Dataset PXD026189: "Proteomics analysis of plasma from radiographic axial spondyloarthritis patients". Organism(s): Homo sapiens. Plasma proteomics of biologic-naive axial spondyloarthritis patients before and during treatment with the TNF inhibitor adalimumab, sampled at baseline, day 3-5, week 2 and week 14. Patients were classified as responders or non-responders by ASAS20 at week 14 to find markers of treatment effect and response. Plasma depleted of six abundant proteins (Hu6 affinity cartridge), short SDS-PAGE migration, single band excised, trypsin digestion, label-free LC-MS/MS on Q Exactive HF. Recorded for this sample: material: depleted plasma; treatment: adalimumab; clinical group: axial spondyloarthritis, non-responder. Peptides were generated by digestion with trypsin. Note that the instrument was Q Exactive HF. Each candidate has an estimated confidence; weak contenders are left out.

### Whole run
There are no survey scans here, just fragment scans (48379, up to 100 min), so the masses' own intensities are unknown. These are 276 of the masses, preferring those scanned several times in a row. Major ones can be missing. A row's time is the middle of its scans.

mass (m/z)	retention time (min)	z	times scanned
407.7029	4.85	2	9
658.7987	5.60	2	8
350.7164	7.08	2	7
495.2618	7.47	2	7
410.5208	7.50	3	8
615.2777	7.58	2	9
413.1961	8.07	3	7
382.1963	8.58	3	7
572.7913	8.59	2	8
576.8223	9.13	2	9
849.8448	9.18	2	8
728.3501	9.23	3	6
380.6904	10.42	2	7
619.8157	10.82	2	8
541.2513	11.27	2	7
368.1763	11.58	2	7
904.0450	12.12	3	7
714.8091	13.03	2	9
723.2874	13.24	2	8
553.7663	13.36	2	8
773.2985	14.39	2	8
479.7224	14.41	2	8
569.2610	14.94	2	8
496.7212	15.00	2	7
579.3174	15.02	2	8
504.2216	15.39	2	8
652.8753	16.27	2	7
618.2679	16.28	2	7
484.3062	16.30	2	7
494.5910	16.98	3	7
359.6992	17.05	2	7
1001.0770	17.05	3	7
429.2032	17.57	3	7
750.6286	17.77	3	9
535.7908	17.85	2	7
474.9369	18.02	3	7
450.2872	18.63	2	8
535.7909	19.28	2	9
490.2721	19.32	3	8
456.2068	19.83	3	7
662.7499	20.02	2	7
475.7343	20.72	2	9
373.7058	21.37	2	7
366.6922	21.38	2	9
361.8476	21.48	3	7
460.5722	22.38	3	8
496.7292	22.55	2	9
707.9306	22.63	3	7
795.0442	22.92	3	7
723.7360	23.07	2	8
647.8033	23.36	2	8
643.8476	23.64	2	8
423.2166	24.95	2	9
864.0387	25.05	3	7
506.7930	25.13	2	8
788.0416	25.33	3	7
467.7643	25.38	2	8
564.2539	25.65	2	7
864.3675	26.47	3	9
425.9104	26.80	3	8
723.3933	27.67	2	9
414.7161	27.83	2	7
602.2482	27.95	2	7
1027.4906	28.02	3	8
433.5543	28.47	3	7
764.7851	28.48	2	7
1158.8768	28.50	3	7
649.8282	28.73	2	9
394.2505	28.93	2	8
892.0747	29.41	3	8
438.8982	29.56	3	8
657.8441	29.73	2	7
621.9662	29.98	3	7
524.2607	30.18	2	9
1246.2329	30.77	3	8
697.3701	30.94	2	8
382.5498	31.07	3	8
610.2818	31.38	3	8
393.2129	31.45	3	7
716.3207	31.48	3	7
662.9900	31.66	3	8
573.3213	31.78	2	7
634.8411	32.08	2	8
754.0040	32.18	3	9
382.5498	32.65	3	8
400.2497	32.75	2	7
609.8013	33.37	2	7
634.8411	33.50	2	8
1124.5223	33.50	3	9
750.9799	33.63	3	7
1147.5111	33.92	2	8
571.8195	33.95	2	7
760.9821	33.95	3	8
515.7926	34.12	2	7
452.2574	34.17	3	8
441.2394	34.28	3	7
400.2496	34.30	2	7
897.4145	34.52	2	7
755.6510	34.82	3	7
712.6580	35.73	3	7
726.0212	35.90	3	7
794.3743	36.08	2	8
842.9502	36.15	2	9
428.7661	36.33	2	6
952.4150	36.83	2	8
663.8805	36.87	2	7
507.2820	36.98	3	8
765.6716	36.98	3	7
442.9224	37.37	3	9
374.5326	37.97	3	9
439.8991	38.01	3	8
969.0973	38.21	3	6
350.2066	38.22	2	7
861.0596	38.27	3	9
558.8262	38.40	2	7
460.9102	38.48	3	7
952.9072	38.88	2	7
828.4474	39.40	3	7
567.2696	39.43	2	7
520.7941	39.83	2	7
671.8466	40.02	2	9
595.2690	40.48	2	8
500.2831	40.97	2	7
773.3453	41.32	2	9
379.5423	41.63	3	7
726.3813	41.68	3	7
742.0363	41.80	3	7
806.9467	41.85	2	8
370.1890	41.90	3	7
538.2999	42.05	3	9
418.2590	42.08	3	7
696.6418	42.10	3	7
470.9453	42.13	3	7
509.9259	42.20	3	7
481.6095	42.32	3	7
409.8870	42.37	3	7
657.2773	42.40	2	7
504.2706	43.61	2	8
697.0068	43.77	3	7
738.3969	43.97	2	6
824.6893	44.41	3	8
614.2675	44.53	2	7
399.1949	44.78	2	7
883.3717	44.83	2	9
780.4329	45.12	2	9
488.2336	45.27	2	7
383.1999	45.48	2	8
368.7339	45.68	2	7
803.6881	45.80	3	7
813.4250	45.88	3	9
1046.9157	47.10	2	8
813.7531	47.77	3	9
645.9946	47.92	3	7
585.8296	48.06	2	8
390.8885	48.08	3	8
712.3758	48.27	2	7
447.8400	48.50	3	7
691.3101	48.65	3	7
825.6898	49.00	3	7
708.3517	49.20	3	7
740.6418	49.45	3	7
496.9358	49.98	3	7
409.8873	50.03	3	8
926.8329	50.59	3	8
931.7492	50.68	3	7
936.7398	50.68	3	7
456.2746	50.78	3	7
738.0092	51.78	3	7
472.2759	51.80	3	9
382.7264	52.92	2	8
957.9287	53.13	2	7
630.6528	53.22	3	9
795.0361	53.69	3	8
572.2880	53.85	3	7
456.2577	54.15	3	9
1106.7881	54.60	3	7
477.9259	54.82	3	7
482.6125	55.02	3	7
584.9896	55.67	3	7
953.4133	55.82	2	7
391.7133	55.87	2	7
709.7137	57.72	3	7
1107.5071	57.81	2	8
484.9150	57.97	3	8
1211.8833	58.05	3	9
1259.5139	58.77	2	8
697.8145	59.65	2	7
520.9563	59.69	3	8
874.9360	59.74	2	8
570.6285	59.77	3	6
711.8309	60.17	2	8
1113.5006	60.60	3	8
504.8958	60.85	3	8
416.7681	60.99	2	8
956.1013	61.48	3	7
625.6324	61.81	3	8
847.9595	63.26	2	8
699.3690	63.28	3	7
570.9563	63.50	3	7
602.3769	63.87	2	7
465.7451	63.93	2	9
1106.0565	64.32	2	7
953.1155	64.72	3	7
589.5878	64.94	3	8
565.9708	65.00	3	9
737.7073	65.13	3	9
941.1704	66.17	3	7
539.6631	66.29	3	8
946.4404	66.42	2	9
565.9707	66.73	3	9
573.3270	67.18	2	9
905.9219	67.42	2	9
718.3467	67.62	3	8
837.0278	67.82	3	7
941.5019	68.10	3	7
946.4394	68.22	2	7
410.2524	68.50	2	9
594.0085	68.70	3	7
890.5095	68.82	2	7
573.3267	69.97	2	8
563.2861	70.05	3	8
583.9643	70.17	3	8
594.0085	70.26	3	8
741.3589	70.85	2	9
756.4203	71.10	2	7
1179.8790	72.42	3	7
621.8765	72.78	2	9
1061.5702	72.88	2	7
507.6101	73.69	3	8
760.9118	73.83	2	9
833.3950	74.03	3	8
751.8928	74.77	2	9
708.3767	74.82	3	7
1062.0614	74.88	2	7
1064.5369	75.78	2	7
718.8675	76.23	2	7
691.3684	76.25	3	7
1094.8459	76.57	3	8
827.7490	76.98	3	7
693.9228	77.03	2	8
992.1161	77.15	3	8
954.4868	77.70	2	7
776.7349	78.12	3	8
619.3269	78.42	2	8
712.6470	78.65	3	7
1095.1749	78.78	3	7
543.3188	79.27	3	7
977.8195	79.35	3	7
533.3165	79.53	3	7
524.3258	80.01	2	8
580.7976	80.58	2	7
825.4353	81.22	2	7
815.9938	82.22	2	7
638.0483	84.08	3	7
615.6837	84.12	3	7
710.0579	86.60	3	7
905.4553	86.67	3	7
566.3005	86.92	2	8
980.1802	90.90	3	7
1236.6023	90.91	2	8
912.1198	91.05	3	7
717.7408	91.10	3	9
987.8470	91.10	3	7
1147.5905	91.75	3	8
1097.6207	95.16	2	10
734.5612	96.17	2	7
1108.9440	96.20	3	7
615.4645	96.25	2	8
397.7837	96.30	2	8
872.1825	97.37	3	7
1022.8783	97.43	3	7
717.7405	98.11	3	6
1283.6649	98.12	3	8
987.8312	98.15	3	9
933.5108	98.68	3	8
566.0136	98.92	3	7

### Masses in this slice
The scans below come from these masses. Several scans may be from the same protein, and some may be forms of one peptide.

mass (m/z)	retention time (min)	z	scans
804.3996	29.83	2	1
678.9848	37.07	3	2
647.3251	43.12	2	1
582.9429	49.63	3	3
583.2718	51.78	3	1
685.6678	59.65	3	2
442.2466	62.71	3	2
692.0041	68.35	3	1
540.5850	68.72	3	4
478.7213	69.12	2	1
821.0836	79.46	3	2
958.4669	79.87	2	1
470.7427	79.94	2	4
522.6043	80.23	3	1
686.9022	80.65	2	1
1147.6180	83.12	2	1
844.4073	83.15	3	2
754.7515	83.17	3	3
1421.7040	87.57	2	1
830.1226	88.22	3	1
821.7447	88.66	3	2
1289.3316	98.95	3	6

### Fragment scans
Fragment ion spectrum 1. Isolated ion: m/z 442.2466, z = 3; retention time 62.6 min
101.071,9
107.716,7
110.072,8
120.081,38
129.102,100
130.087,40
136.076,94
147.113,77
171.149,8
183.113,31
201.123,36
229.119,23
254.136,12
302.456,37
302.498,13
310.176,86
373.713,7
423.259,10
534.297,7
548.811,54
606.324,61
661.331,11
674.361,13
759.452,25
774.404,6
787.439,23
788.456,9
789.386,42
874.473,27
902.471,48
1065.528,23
Proposed peptide: LDFREIQIYK - 0.99
Peaks accounted for:
101.071,imm. Q
120.081,imm. F
129.102,y(1)-H2O
130.087,y(1)-NH3
136.076,imm. Y
147.113,y(1)
201.123,a(2)
229.119,b(2)
310.176,y(2)
423.259,y(3)
534.297,y(4)-NH3
548.811,y(8) 2+
606.324,y(9) 2+
661.331,b(5)
874.473,a(7)
902.471,b(7)

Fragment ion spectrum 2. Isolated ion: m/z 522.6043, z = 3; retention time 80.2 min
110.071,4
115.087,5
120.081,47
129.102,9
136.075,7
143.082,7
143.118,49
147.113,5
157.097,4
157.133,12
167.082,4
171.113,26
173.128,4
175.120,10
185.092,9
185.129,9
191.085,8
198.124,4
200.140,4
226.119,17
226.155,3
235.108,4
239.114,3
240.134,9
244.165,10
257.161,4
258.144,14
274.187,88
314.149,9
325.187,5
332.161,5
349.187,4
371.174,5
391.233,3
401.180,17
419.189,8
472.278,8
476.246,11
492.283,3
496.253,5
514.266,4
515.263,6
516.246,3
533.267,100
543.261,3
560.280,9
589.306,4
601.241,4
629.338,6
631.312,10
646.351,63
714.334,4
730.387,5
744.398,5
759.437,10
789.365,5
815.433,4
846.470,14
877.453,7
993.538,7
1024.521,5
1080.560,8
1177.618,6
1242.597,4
Proposed peptide: AVSMPSFSILGSDVR - 0.99
Peaks accounted for:
120.081,imm. F
143.118,a(2)
157.097,PS-CO internal
167.082,PS-H2O internal
171.113,b(2)
175.120,y(1)
185.092,PS internal
235.108,SF internal
240.134,b(3)-H2O
257.161,y(2)-NH3
258.144,b(3)
274.187,y(2)
314.149,PSF-H2O internal
332.161,PSF internal
371.174,b(4)-H2O
419.189,PSFS internal
476.246,y(4)
516.246,y(5)-NH3
533.267,y(5)
646.351,y(6)
759.437,y(7)
789.365,b(8)-H2O
846.470,y(8)
993.538,y(9)
1080.560,y(10)
1177.618,y(11)

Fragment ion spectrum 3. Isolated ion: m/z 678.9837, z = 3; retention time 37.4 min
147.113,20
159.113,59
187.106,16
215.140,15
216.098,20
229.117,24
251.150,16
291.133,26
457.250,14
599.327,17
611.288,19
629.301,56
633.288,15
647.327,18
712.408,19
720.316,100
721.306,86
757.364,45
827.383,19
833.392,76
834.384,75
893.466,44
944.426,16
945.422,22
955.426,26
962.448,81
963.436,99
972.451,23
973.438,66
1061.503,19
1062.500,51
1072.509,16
Proposed peptide: IHSGSFQSQ[Deamidated]VELSNDQEK with an M+1 precursor - 0.70 / IHSGSFQSQ[Deamidated]VELSNDQ[Deamidated]EK - 0.05 / IHSGSFQSQ[Deamidated]VELSN[Deamidated]DQEK - 0.05
Fragments explained for the leading candidate:
147.113,y(1)
216.098,QS internal
229.117,Q[Deamidated]V internal
251.150,b(2)
611.288,b(6)-H2O
629.301,b(6)
633.288,y(5)
720.316,y(6)
757.364,b(7)
827.383,b(8)-NH3
833.392,y(7)
944.426,b(17) 2+
945.422,y(8)-NH3
955.426,b(9)-H2O
962.448,y(8)
973.438,b(9)
1061.503,y(9)
1062.500,y(9) M+1
1072.509,b(10)

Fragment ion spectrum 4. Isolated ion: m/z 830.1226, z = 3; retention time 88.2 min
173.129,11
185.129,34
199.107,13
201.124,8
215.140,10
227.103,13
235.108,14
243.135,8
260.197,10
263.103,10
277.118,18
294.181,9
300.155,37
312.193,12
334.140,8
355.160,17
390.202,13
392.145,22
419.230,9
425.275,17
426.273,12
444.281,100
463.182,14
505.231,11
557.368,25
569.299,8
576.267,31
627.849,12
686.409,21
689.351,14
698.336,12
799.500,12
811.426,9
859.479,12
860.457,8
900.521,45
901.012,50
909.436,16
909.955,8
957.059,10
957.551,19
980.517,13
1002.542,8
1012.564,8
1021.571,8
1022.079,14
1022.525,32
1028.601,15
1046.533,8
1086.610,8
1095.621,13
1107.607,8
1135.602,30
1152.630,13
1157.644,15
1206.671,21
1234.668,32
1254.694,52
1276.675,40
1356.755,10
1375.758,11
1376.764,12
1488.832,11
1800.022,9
Proposed peptide: not identified

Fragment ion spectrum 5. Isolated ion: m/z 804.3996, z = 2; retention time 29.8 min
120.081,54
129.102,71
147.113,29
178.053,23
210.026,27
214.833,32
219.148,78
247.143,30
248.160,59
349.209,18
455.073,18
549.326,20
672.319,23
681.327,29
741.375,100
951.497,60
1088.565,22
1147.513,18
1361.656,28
Proposed peptide: FVEGSHN[Deamidated]STVSLTTK - 0.90
Peaks accounted for:
120.081,imm. F
129.102,y(1)-H2O
147.113,y(1)
219.148,a(2)
247.143,b(2)
248.160,y(2)
349.209,y(3)
549.326,y(5)
672.319,b(13)-NH3 2+
681.327,y(13) 2+
951.497,y(9)
1088.565,y(10)
1361.656,y(13)

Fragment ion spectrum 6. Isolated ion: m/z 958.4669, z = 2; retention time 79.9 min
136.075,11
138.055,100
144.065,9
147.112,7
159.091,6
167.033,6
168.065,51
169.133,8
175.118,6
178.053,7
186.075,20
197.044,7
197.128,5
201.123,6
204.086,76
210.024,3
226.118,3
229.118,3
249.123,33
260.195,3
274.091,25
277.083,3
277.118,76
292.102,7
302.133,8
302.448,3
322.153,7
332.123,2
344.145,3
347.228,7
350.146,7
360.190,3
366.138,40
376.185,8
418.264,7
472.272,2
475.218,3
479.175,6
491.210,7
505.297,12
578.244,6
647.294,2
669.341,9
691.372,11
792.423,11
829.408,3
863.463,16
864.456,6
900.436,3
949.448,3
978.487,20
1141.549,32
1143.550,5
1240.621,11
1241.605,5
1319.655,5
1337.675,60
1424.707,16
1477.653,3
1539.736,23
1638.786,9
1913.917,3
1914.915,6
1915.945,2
Proposed peptide: FEVDSPVYN[Deamidated]ATWSASLK with an M+1 precursor - 0.90
Peaks accounted for:
136.075,imm. Y
147.112,y(1)
159.091,imm. W
169.133,PV-CO internal
197.128,PV internal
201.123,SL internal
229.118,EV internal
249.123,a(2)
260.195,y(2)
277.118,b(2)
302.133,VDS internal
344.145,EVD internal
347.228,y(3)
360.190,PVY internal
376.185,b(3)
418.264,y(4)
475.218,PVYN[Deamidated] internal
491.210,b(4)
505.297,y(5)
578.244,b(5)
669.341,y(12) 2+
691.372,y(6)
792.423,y(7)
863.463,y(8)
949.448,parent-NH3 2+
978.487,y(9)
1141.549,y(10)
1240.621,y(11)
1319.655,y(12)-H2O
1337.675,y(12)
1424.707,y(13)
1539.736,y(14)
1638.786,y(15)
1914.915,parent

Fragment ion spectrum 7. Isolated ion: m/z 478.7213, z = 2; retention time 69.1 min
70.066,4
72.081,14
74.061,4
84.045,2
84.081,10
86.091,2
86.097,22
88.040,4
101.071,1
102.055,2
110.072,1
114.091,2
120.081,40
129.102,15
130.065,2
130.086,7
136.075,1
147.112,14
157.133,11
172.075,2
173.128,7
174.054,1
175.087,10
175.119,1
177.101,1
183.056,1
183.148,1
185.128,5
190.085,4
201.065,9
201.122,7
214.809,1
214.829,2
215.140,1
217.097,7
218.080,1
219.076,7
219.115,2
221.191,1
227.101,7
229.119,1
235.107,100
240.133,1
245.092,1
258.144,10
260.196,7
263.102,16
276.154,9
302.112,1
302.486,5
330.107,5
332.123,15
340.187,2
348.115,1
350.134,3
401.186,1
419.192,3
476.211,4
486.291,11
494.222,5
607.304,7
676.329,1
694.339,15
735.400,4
Proposed peptide: DFSLW[Dioxidation]EK - 0.90
Peaks accounted for:
84.045,imm. E-H2O
84.081,imm. K-NH3
86.097,imm. L/I
88.040,a(1)
102.055,imm. E
120.081,imm. F
129.102,y(1)-H2O
130.086,y(1)-NH3
147.112,y(1)
173.128,SL-CO internal
201.122,SL internal
235.107,a(2)
245.092,b(2)-H2O
258.144,y(2)-H2O
263.102,b(2)
276.154,y(2)
330.107,W[Dioxidation]E-H2O internal
332.123,b(3)-H2O
348.115,W[Dioxidation]E internal
350.134,b(3)
419.192,SLW[Dioxidation] internal
476.211,y(3)-H2O
494.222,y(3)
607.304,y(4)
676.329,y(5)-H2O
694.339,y(5)

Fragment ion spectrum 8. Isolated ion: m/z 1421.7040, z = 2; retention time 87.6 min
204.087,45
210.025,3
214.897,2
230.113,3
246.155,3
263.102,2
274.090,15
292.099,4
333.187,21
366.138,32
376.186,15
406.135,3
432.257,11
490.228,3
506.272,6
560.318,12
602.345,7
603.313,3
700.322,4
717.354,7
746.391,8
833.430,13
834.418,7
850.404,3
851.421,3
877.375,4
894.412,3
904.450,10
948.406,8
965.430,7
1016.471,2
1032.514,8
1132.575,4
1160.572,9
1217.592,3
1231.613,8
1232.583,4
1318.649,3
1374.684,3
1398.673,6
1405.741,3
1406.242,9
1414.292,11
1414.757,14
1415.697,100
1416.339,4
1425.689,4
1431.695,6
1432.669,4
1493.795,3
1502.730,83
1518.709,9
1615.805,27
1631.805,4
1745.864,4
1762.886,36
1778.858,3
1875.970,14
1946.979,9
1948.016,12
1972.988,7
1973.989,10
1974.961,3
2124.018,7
Proposed peptide: none found

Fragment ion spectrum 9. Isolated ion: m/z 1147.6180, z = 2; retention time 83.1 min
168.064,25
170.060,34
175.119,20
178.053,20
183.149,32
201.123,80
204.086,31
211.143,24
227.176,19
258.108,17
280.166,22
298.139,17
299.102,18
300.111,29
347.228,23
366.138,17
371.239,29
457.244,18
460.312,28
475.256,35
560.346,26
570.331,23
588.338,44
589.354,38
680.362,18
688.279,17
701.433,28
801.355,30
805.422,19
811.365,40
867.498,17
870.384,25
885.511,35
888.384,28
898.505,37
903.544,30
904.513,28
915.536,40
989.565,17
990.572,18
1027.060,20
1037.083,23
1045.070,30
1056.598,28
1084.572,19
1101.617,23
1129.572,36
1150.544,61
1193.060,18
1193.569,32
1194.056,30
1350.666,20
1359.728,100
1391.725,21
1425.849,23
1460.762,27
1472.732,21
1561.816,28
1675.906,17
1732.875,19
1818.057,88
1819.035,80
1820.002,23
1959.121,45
Proposed peptide: not identified

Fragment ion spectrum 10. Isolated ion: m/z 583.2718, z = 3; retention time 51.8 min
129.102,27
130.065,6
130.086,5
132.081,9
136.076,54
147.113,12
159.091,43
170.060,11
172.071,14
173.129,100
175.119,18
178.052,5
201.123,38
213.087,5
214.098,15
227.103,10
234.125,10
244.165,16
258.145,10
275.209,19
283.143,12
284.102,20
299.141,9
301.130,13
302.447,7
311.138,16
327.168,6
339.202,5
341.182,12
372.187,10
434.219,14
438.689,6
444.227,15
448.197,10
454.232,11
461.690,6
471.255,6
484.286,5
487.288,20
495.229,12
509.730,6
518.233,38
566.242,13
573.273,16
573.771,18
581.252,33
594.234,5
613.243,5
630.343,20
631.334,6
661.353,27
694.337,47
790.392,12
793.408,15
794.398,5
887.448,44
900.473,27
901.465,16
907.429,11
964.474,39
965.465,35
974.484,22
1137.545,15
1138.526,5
Proposed peptide: WNFYYSPQ[Deamidated]SSPDKK - 0.99
Peaks accounted for:
129.102,y(1)-H2O
130.086,y(1)-NH3
136.076,imm. Y
147.113,y(1)
159.091,imm. W
275.209,y(2)
284.102,b(2)-NH3
301.130,b(2)
341.182,PDK internal
444.227,y(8) 2+
448.197,b(3)
487.288,y(4)
594.234,b(4)-NH3
613.243,PQ[Deamidated]SSPD internal
661.353,y(6)
790.392,y(7)
887.448,y(8)
974.484,y(9)
1137.545,y(10)

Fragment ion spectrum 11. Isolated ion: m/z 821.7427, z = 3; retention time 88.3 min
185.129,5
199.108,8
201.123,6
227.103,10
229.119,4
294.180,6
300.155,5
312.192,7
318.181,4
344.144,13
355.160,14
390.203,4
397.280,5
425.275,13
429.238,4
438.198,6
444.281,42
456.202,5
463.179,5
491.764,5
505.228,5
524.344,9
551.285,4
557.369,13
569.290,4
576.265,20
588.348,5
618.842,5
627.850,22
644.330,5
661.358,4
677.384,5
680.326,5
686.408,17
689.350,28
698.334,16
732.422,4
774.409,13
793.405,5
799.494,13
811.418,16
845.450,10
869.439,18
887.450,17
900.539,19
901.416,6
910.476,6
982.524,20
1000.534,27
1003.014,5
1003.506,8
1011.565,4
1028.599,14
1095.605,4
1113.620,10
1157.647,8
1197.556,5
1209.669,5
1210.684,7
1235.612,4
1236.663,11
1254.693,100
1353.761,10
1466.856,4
Proposed peptide: IDDIWN[Deamidated]LEVKENFAGEATLQR with an M+1 precursor - 0.60
Peaks accounted for:
201.123,a(2)
229.119,b(2)
344.144,b(3)
588.348,y(5)
774.409,y(7)
845.450,y(8)
910.476,y(16) 2+
1003.506,y(17) 2+
1235.612,y(11)

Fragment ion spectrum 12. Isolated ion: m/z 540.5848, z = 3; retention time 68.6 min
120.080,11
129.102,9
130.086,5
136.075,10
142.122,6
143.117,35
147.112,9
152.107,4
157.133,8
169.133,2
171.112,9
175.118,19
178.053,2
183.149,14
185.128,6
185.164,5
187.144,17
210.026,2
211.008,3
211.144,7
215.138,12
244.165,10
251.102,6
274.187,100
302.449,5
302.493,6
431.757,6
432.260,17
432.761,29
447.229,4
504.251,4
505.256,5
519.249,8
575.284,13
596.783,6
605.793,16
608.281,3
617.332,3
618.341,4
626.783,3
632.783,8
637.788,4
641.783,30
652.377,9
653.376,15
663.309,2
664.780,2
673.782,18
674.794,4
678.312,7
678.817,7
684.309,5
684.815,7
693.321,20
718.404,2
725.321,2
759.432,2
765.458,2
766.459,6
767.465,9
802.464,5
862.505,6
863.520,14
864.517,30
Proposed peptide: AVSM[Oxidation]PSFSILGSDVR, carrying a calcium ion in place of two protons (+37.947 Da) at an undetermined site - 0.30
Peaks accounted for:
120.080,imm. F
143.117,a(2)
171.112,b(2)
175.118,y(1)
274.187,y(2)
519.249,parent-CH4SO 3+
608.281,y(11) 2+
693.321,y(13)-CH4SO 2+
725.321,y(13) 2+

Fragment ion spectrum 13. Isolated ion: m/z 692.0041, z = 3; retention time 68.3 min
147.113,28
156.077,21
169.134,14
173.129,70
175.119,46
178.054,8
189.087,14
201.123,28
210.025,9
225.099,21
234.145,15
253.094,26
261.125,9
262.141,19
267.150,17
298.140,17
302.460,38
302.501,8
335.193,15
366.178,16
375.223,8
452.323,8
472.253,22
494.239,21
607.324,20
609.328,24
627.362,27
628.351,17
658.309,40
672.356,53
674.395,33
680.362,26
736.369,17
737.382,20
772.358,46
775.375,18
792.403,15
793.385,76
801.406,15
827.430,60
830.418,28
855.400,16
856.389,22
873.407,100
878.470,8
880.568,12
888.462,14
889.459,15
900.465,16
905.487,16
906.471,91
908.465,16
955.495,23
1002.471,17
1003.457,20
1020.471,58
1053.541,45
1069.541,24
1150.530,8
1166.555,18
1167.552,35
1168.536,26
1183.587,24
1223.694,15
Proposed peptide: N[Deamidated]HLQLEGLFFTNGEHTSK with an M+1 precursor - 0.90
Peaks accounted for:
147.113,y(1)
189.087,TS internal
225.099,a(2)
234.145,y(2)
253.094,b(2)
335.193,y(3)
366.178,b(3)
472.253,y(4)
494.239,b(4)
607.324,b(5)
736.369,b(6)
772.358,y(7)
775.375,b(7)-H2O
793.385,b(7)
855.400,y(8)-H2O
856.389,y(8)-NH3
873.407,y(8)
878.470,a(8)
888.462,b(8)-H2O
889.459,b(8)-H2O M+1
906.471,b(8)
1002.471,y(9)-H2O
1003.457,y(9)-NH3
1020.471,y(9)
1053.541,b(9)
1150.530,y(10)-NH3
1167.552,y(10)
1183.587,b(10)-NH3

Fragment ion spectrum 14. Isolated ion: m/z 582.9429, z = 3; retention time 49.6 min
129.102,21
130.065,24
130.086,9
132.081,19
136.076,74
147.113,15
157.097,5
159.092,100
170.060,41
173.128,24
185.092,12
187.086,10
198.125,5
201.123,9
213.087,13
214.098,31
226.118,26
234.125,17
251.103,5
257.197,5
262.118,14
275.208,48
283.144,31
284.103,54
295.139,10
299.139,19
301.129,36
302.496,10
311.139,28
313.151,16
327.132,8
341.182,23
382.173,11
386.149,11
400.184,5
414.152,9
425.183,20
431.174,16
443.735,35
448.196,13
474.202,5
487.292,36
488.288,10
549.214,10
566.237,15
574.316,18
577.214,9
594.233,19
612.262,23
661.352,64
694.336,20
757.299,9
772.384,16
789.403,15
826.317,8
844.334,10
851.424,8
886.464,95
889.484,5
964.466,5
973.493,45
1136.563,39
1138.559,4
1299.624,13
Compared with scan 10, this peptide measures about 0.99 Da lighter. Recurring here: scan 10's b(2), b(3), y(1), y(2), y(4) and y(6). Moved by the same mass, divided by the ion's charge: that scan's y(7) to 789.403, y(8) to 886.464, y(8) 2+ to 443.735, y(9) to 973.493, y(10) to 1136.563.
Proposed peptide: WNFYYSPQSSPDKK - 0.99
Peaks accounted for:
129.102,y(1)-H2O
130.086,y(1)-NH3
136.076,imm. Y
147.113,y(1)
157.097,SP-CO internal
159.092,imm. W
185.092,SP internal
198.125,PQ-CO internal
213.087,PD internal
226.118,PQ internal
234.125,NF-CO internal
251.103,YS internal
257.197,y(2)-H2O
262.118,NF internal
275.208,y(2)
283.144,FY-CO internal
284.103,b(2)-NH3
295.139,SPQ-H2O internal
299.139,YY-CO internal
301.129,b(2)
311.139,FY internal
313.151,SPQ internal
327.132,YY internal
341.182,PDK internal
400.184,SPQS internal
425.183,NFY internal
431.174,b(3)-NH3
443.735,y(8) 2+
448.196,b(3)
474.202,FYY internal
487.292,y(4)
574.316,y(5)
594.233,b(4)-NH3
612.262,PQSSPD internal
661.352,y(6)
757.299,b(5)-NH3
772.384,y(7)-NH3
789.403,y(7)
844.334,b(6)-NH3
886.464,y(8)
973.493,y(9)
1136.563,y(10)
1299.624,y(11)

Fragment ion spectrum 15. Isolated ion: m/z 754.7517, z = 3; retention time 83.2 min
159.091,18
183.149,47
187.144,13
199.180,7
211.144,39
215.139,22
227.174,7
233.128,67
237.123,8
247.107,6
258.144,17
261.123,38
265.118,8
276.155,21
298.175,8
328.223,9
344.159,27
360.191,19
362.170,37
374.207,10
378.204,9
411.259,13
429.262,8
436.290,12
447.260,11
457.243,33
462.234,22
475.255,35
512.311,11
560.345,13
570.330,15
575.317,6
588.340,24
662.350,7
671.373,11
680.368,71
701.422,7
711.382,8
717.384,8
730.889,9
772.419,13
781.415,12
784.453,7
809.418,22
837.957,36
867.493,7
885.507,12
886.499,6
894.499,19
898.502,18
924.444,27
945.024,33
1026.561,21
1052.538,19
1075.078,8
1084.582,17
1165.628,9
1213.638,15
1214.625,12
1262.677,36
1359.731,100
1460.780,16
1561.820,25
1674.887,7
Proposed peptide: LPYTIITTPPLKDFSLWEK - 0.99
Peaks accounted for:
159.091,imm. W
183.149,a(2)
187.144,TI-CO internal
199.180,II-CO internal
211.144,b(2)
215.139,TI internal
227.174,II internal
233.128,PY-CO internal
237.123,YT-CO internal
247.107,YT-H2O internal
258.144,y(2)-H2O
261.123,PY internal
265.118,YT internal
276.155,y(2)
328.223,TII internal
344.159,PYT-H2O internal
360.191,YTI-H2O internal
362.170,PYT internal
374.207,b(3)
378.204,YTI internal
436.290,PPLK internal
447.260,a(4)
457.243,b(4)-H2O
462.234,y(3)
475.255,b(4)
560.345,a(5)
570.330,b(5)-H2O
575.317,y(4)
588.340,b(5)
662.350,y(5)
680.368,y(11) 2+
701.422,b(6)
730.889,y(12) 2+
781.415,y(13) 2+
784.453,b(7)-H2O
809.418,y(6)
837.957,y(14) 2+
885.507,b(8)-H2O
894.499,y(15) 2+
924.444,y(7)
945.024,y(16) 2+
1026.561,y(17) 2+
1052.538,y(8)
1075.078,y(18) 2+
1165.628,y(9)
1262.677,y(10)
1359.731,y(11)
1460.780,y(12)
1561.820,y(13)

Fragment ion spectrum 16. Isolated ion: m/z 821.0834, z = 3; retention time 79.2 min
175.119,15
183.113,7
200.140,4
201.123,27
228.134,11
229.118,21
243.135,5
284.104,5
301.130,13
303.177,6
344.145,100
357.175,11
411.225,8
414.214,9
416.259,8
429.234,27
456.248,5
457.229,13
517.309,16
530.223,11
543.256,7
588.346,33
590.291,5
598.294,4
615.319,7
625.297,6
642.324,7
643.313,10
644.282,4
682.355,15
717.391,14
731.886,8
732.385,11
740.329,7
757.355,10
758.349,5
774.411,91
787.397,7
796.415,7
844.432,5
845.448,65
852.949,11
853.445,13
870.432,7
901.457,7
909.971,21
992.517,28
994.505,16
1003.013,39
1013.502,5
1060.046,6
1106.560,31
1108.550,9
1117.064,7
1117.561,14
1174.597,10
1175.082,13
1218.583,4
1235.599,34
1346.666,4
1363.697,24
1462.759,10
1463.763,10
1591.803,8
Proposed peptide: IDDIWNLEVKENFAGEATLQR - 0.99
Peaks accounted for:
175.119,y(1)
200.140,NL-CO internal
201.123,a(2)
228.134,NL internal
229.118,b(2)
243.135,LE internal
301.130,WN internal
303.177,y(2)
344.145,b(3)
357.175,NLE internal
414.214,IWN internal
416.259,y(3)
429.234,a(4)
456.248,NLEV internal
457.229,b(4)
517.309,y(4)
530.223,DDIW internal
543.256,WNLE internal
588.346,y(5)
625.297,b(5)-H2O
643.313,b(5)
682.355,y(12) 2+
717.391,y(6)
731.886,y(13) 2+
732.385,y(13) 2+ M+1
740.329,b(6)-NH3
757.355,b(6)
774.411,y(7)
787.397,y(14)-H2O 2+
845.448,y(8)
852.949,y(15) 2+
853.445,y(15) 2+ M+1
870.432,b(7)
901.457,y(16)-NH3 2+
909.971,y(16) 2+
992.517,y(9)
994.505,y(17)-NH3 2+
1003.013,y(17) 2+
1106.560,y(10)
1108.550,y(19)-NH3 2+
1117.064,y(19) 2+
1117.561,y(19) 2+ M+1
1218.583,y(11)-NH3
1235.599,y(11)
1346.666,y(12)-NH3
1363.697,y(12)
1462.759,y(13)
1463.763,y(13) M+1
1591.803,y(14)

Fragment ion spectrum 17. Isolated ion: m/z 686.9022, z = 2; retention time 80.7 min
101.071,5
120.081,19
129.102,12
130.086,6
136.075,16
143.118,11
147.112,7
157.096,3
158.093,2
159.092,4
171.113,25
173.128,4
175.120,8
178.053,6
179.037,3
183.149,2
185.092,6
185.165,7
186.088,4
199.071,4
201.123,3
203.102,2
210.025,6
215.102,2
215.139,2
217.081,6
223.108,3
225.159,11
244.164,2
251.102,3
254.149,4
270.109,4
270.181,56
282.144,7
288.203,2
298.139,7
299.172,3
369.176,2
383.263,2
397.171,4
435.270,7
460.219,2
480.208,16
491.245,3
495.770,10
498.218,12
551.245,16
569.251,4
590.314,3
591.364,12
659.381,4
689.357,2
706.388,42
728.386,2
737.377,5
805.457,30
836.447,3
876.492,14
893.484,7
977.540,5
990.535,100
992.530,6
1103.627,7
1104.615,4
Proposed peptide: GIVIPSFQALTAR - 0.99
Peaks accounted for:
101.071,imm. Q
120.081,imm. F
143.118,a(2)
157.096,PS-CO internal
158.093,y(1)-NH3
171.113,b(2)
175.120,y(1)
185.092,PS internal
215.139,LT internal
270.181,b(3)
383.263,b(4)
460.219,PSFQ internal
495.770,y(9) 2+
659.381,y(6)
893.484,y(8)
990.535,y(9)
1103.627,y(10)

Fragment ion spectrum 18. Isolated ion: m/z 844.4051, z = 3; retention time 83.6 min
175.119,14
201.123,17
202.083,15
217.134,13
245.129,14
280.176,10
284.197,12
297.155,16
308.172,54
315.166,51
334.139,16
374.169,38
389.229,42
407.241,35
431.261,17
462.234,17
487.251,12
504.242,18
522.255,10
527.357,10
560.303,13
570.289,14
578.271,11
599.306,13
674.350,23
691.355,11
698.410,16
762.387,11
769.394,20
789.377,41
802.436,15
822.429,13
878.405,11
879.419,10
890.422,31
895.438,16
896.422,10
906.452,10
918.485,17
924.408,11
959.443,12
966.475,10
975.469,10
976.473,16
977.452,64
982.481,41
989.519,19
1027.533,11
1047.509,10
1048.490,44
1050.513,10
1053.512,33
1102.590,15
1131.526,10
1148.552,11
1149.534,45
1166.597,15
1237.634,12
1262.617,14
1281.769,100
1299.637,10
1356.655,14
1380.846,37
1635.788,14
Proposed peptide: NSLFFSAQPFEITASTN[Deamidated]NEGNLK with an M+1 precursor - 0.75 / NSLFFSAQ[Deamidated]PFEITASTN[Deamidated]NEGNLK - 0.15
A deamidated peptide is hard to tell from a heavier isotope of the unmodified one.
Fragments explained for the leading candidate:
202.083,b(2)
297.155,b(3)-H2O
315.166,b(3)
374.169,PFE internal
431.261,y(4)
462.234,b(4)
560.303,y(5)
674.350,y(6)
789.377,y(7)
878.405,b(8)-NH3
890.422,y(8)
895.438,b(8)
959.443,y(9)-H2O
977.452,y(9)
1048.490,y(10)
1131.526,y(11)-H2O
1149.534,y(11)
1262.617,y(12)
1635.788,y(15)

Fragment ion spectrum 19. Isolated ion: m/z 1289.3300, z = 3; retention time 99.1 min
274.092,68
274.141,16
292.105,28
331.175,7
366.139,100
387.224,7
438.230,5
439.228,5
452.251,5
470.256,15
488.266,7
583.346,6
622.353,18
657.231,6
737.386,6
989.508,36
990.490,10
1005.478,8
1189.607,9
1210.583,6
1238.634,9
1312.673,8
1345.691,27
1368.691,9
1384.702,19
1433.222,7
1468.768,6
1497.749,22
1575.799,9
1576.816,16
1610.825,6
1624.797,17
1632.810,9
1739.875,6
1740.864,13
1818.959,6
Proposed peptide: SSVITLNTNAELFNQ[Deamidated]SDIVAHLLSSSSSVIDALQYK - 0.35 / SSVITLNTNAELFN[Deamidated]QSDIVAHLLSSSSSVIDALQYK - 0.30 / SSVITLNTNAELFNQSDIVAHLLSSSSSVIDALQYK with an M+1 precursor - 0.10 / SSVITLN[Deamidated]TNAELFNQSDIVAHLLSSSSSVIDALQYK - 0.05
Fragments explained for the leading candidate:
274.141,b(3)
387.224,b(4)
438.230,y(3)
470.256,b(5)-H2O
488.266,b(5)
583.346,b(6)-H2O
622.353,y(5)
737.386,y(6)
1238.634,y(23) 2+
1368.691,y(25) 2+
1384.702,y(13)
1433.222,y(26) 2+
1468.768,y(27) 2+
1624.797,y(30)-NH3 2+
1818.959,y(17)

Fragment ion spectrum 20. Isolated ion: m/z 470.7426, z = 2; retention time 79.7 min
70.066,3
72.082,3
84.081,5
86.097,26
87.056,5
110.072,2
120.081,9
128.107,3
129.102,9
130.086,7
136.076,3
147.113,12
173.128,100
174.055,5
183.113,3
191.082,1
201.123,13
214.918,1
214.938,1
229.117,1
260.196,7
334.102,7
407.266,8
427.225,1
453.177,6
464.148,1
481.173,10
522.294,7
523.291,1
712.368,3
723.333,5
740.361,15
Proposed peptide: SLW[Dioxidation]DFLK - 0.90
Peaks accounted for:
84.081,imm. K-NH3
86.097,imm. L/I
120.081,imm. F
129.102,y(1)-H2O
130.086,y(1)-NH3
147.113,y(1)
173.128,a(2)
183.113,b(2)-H2O
201.123,b(2)
260.196,y(2)
334.102,W[Dioxidation]D internal
407.266,y(3)
427.225,y(6) 2+
481.173,W[Dioxidation]DF internal
522.294,y(4)
723.333,y(5)-NH3
740.361,y(5)

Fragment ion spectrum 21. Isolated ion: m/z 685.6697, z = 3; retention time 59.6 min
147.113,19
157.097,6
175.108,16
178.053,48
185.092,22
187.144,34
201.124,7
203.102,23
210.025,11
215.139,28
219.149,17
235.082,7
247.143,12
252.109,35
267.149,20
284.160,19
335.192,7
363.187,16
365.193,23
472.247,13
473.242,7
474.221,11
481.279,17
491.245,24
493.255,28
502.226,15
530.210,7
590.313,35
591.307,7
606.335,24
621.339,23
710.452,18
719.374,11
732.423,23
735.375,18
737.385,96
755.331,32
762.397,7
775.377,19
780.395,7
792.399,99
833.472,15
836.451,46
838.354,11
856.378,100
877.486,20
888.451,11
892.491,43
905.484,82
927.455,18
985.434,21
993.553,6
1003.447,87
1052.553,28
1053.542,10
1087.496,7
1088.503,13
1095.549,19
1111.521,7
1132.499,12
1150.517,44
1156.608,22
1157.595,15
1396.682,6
Proposed peptide: NHLQLEGLFFTN[Ammonia-loss]GEHTSK - 0.70
Peaks accounted for:
147.113,y(1)
235.082,b(2)-NH3
252.109,b(2)
335.192,y(3)
365.193,b(3)
472.247,y(4)
493.255,b(4)
502.226,y(9) 2+
591.307,b(10)-H2O 2+
606.335,b(5)
735.375,b(6)
755.331,y(7)
775.377,b(7)-NH3
792.399,b(7)
856.378,y(8)
877.486,a(8)
888.451,b(8)-NH3
905.484,b(8)
985.434,y(9)-H2O
1003.447,y(9)
1052.553,b(9)
1132.499,y(10)-H2O
1150.517,y(10)

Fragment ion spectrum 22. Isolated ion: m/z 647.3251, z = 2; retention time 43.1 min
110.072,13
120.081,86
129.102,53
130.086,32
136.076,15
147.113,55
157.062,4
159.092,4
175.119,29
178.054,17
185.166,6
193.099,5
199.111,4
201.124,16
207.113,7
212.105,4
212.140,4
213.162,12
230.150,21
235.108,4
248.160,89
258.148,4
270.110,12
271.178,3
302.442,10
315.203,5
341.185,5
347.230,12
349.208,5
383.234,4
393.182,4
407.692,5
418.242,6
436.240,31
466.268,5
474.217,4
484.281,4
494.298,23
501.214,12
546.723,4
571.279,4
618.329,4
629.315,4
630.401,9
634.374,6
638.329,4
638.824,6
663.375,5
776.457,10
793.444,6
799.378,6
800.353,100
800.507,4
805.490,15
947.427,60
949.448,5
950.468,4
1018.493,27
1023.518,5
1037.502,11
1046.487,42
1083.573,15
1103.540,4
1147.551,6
Proposed peptide: NRN[Deamidated]N[Deamidated]ALDFVTK - 0.40 / N[Deamidated]RNN[Deamidated]ALDFVTK - 0.40 / N[Deamidated]RN[Deamidated]NALDFVTK - 0.20
Localization is not certain.
Fragments explained for the leading candidate:
120.081,imm. F
129.102,y(1)-H2O
130.086,y(1)-NH3
147.113,y(1)
201.124,VT internal
230.150,y(2)-H2O
248.160,y(2)
347.230,y(3)
474.217,b(8) 2+
494.298,y(4)
501.214,b(4)
638.329,parent-H2O 2+
638.824,parent-NH3 2+
793.444,y(7)
800.353,b(7)
947.427,b(8)
1018.493,a(9)
1023.518,y(9)
1046.487,b(9)
1147.551,b(10)

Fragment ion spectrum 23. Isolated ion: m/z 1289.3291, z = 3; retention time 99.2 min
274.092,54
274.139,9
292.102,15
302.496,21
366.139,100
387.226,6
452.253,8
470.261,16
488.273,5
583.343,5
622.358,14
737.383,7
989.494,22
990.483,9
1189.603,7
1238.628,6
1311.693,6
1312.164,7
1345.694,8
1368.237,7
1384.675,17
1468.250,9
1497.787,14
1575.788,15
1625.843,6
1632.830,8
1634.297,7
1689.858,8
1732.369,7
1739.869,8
Proposed peptide: SSVITLN[Deamidated]TNAELFNQSDIVAHLLSSSSSVIDALQYK - 0.35 / SSVITLNTNAELFN[Deamidated]QSDIVAHLLSSSSSVIDALQYK - 0.20 / SSVITLNTN[Deamidated]AELFNQSDIVAHLLSSSSSVIDALQYK - 0.15 / SSVITLNTNAELFNQSDIVAHLLSSSSSVIDALQYK with an M+1 precursor - 0.10
A deamidated peptide is hard to tell from a heavier isotope of the unmodified one.
Fragments explained for the leading candidate:
274.139,b(3)
387.226,b(4)
470.261,b(5)-H2O
488.273,b(5)
583.343,b(6)-H2O
622.358,y(5)
737.383,y(6)
1311.693,y(24) 2+
1368.237,y(25) 2+
1384.675,y(13)
1468.250,y(27) 2+
1497.787,y(14)
1575.788,y(29) 2+
1689.858,y(31) 2+

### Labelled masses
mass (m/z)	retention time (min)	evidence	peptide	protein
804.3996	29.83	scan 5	FVEGSHN[Deamidated]STVSLTTK	APOB
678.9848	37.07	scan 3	IHSGSFQSQ[Deamidated]VELSNDQEK with an M+1 precursor (modification uncertain)	APOB
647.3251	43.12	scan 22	NRN[Deamidated]N[Deamidated]ALDFVTK (site uncertain)	APOB
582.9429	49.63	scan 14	WNFYYSPQSSPDKK	APOB
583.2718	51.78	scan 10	WNFYYSPQ[Deamidated]SSPDKK	APOB
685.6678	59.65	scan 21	NHLQLEGLFFTN[Ammonia-loss]GEHTSK (uncertain)	APOB, if the peptide is right
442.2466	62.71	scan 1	LDFREIQIYK	APOB
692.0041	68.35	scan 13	N[Deamidated]HLQLEGLFFTNGEHTSK with an M+1 precursor	APOB
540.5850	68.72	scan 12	AVSM[Oxidation]PSFSILGSDVR + a calcium ion in place of two protons (+37.947 Da) (site open) (only a guess)	APOB, if the peptide is right
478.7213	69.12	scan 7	DFSLW[Dioxidation]EK	APOB
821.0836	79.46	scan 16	IDDIWNLEVKENFAGEATLQR	APOB
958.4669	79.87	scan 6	FEVDSPVYN[Deamidated]ATWSASLK with an M+1 precursor	APOB
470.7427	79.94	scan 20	SLW[Dioxidation]DFLK	APOB
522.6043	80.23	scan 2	AVSMPSFSILGSDVR	APOB
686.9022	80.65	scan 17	GIVIPSFQALTAR	APOB
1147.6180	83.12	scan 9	unassigned	-
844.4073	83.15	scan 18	NSLFFSAQPFEITASTN[Deamidated]NEGNLK with an M+1 precursor (uncertain)	APOB
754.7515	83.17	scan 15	LPYTIITTPPLKDFSLWEK	APOB
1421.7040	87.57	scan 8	unassigned	-
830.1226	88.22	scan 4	unassigned	-
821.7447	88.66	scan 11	IDDIWN[Deamidated]LEVKENFAGEATLQR with an M+1 precursor (uncertain)	APOB, if the peptide is right
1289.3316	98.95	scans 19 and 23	SSVITLN[Deamidated]TNAELFNQSDIVAHLLSSSSSVIDALQYK (uncertain)	APOB

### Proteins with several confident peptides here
- Scans 1, 2, 3, 5, 6, 7, 10, 13, 14, 15, 16, 17, 18, 19, 20, 22 and 23: 15 peptides of Apolipoprotein B-100 (APOB, P04114). These scans cover residues 3035-3057, 3137-3155, 3211-3221, 3277-3291, 3345-3380, 3405-3419, 3538-3558, 3569-3586, 3639-3656, 3683-3689, 3763-3772, 3874-3903 and 4022-4035 of its 4563 residues. Scans 11, 12 and 21 may belong here too.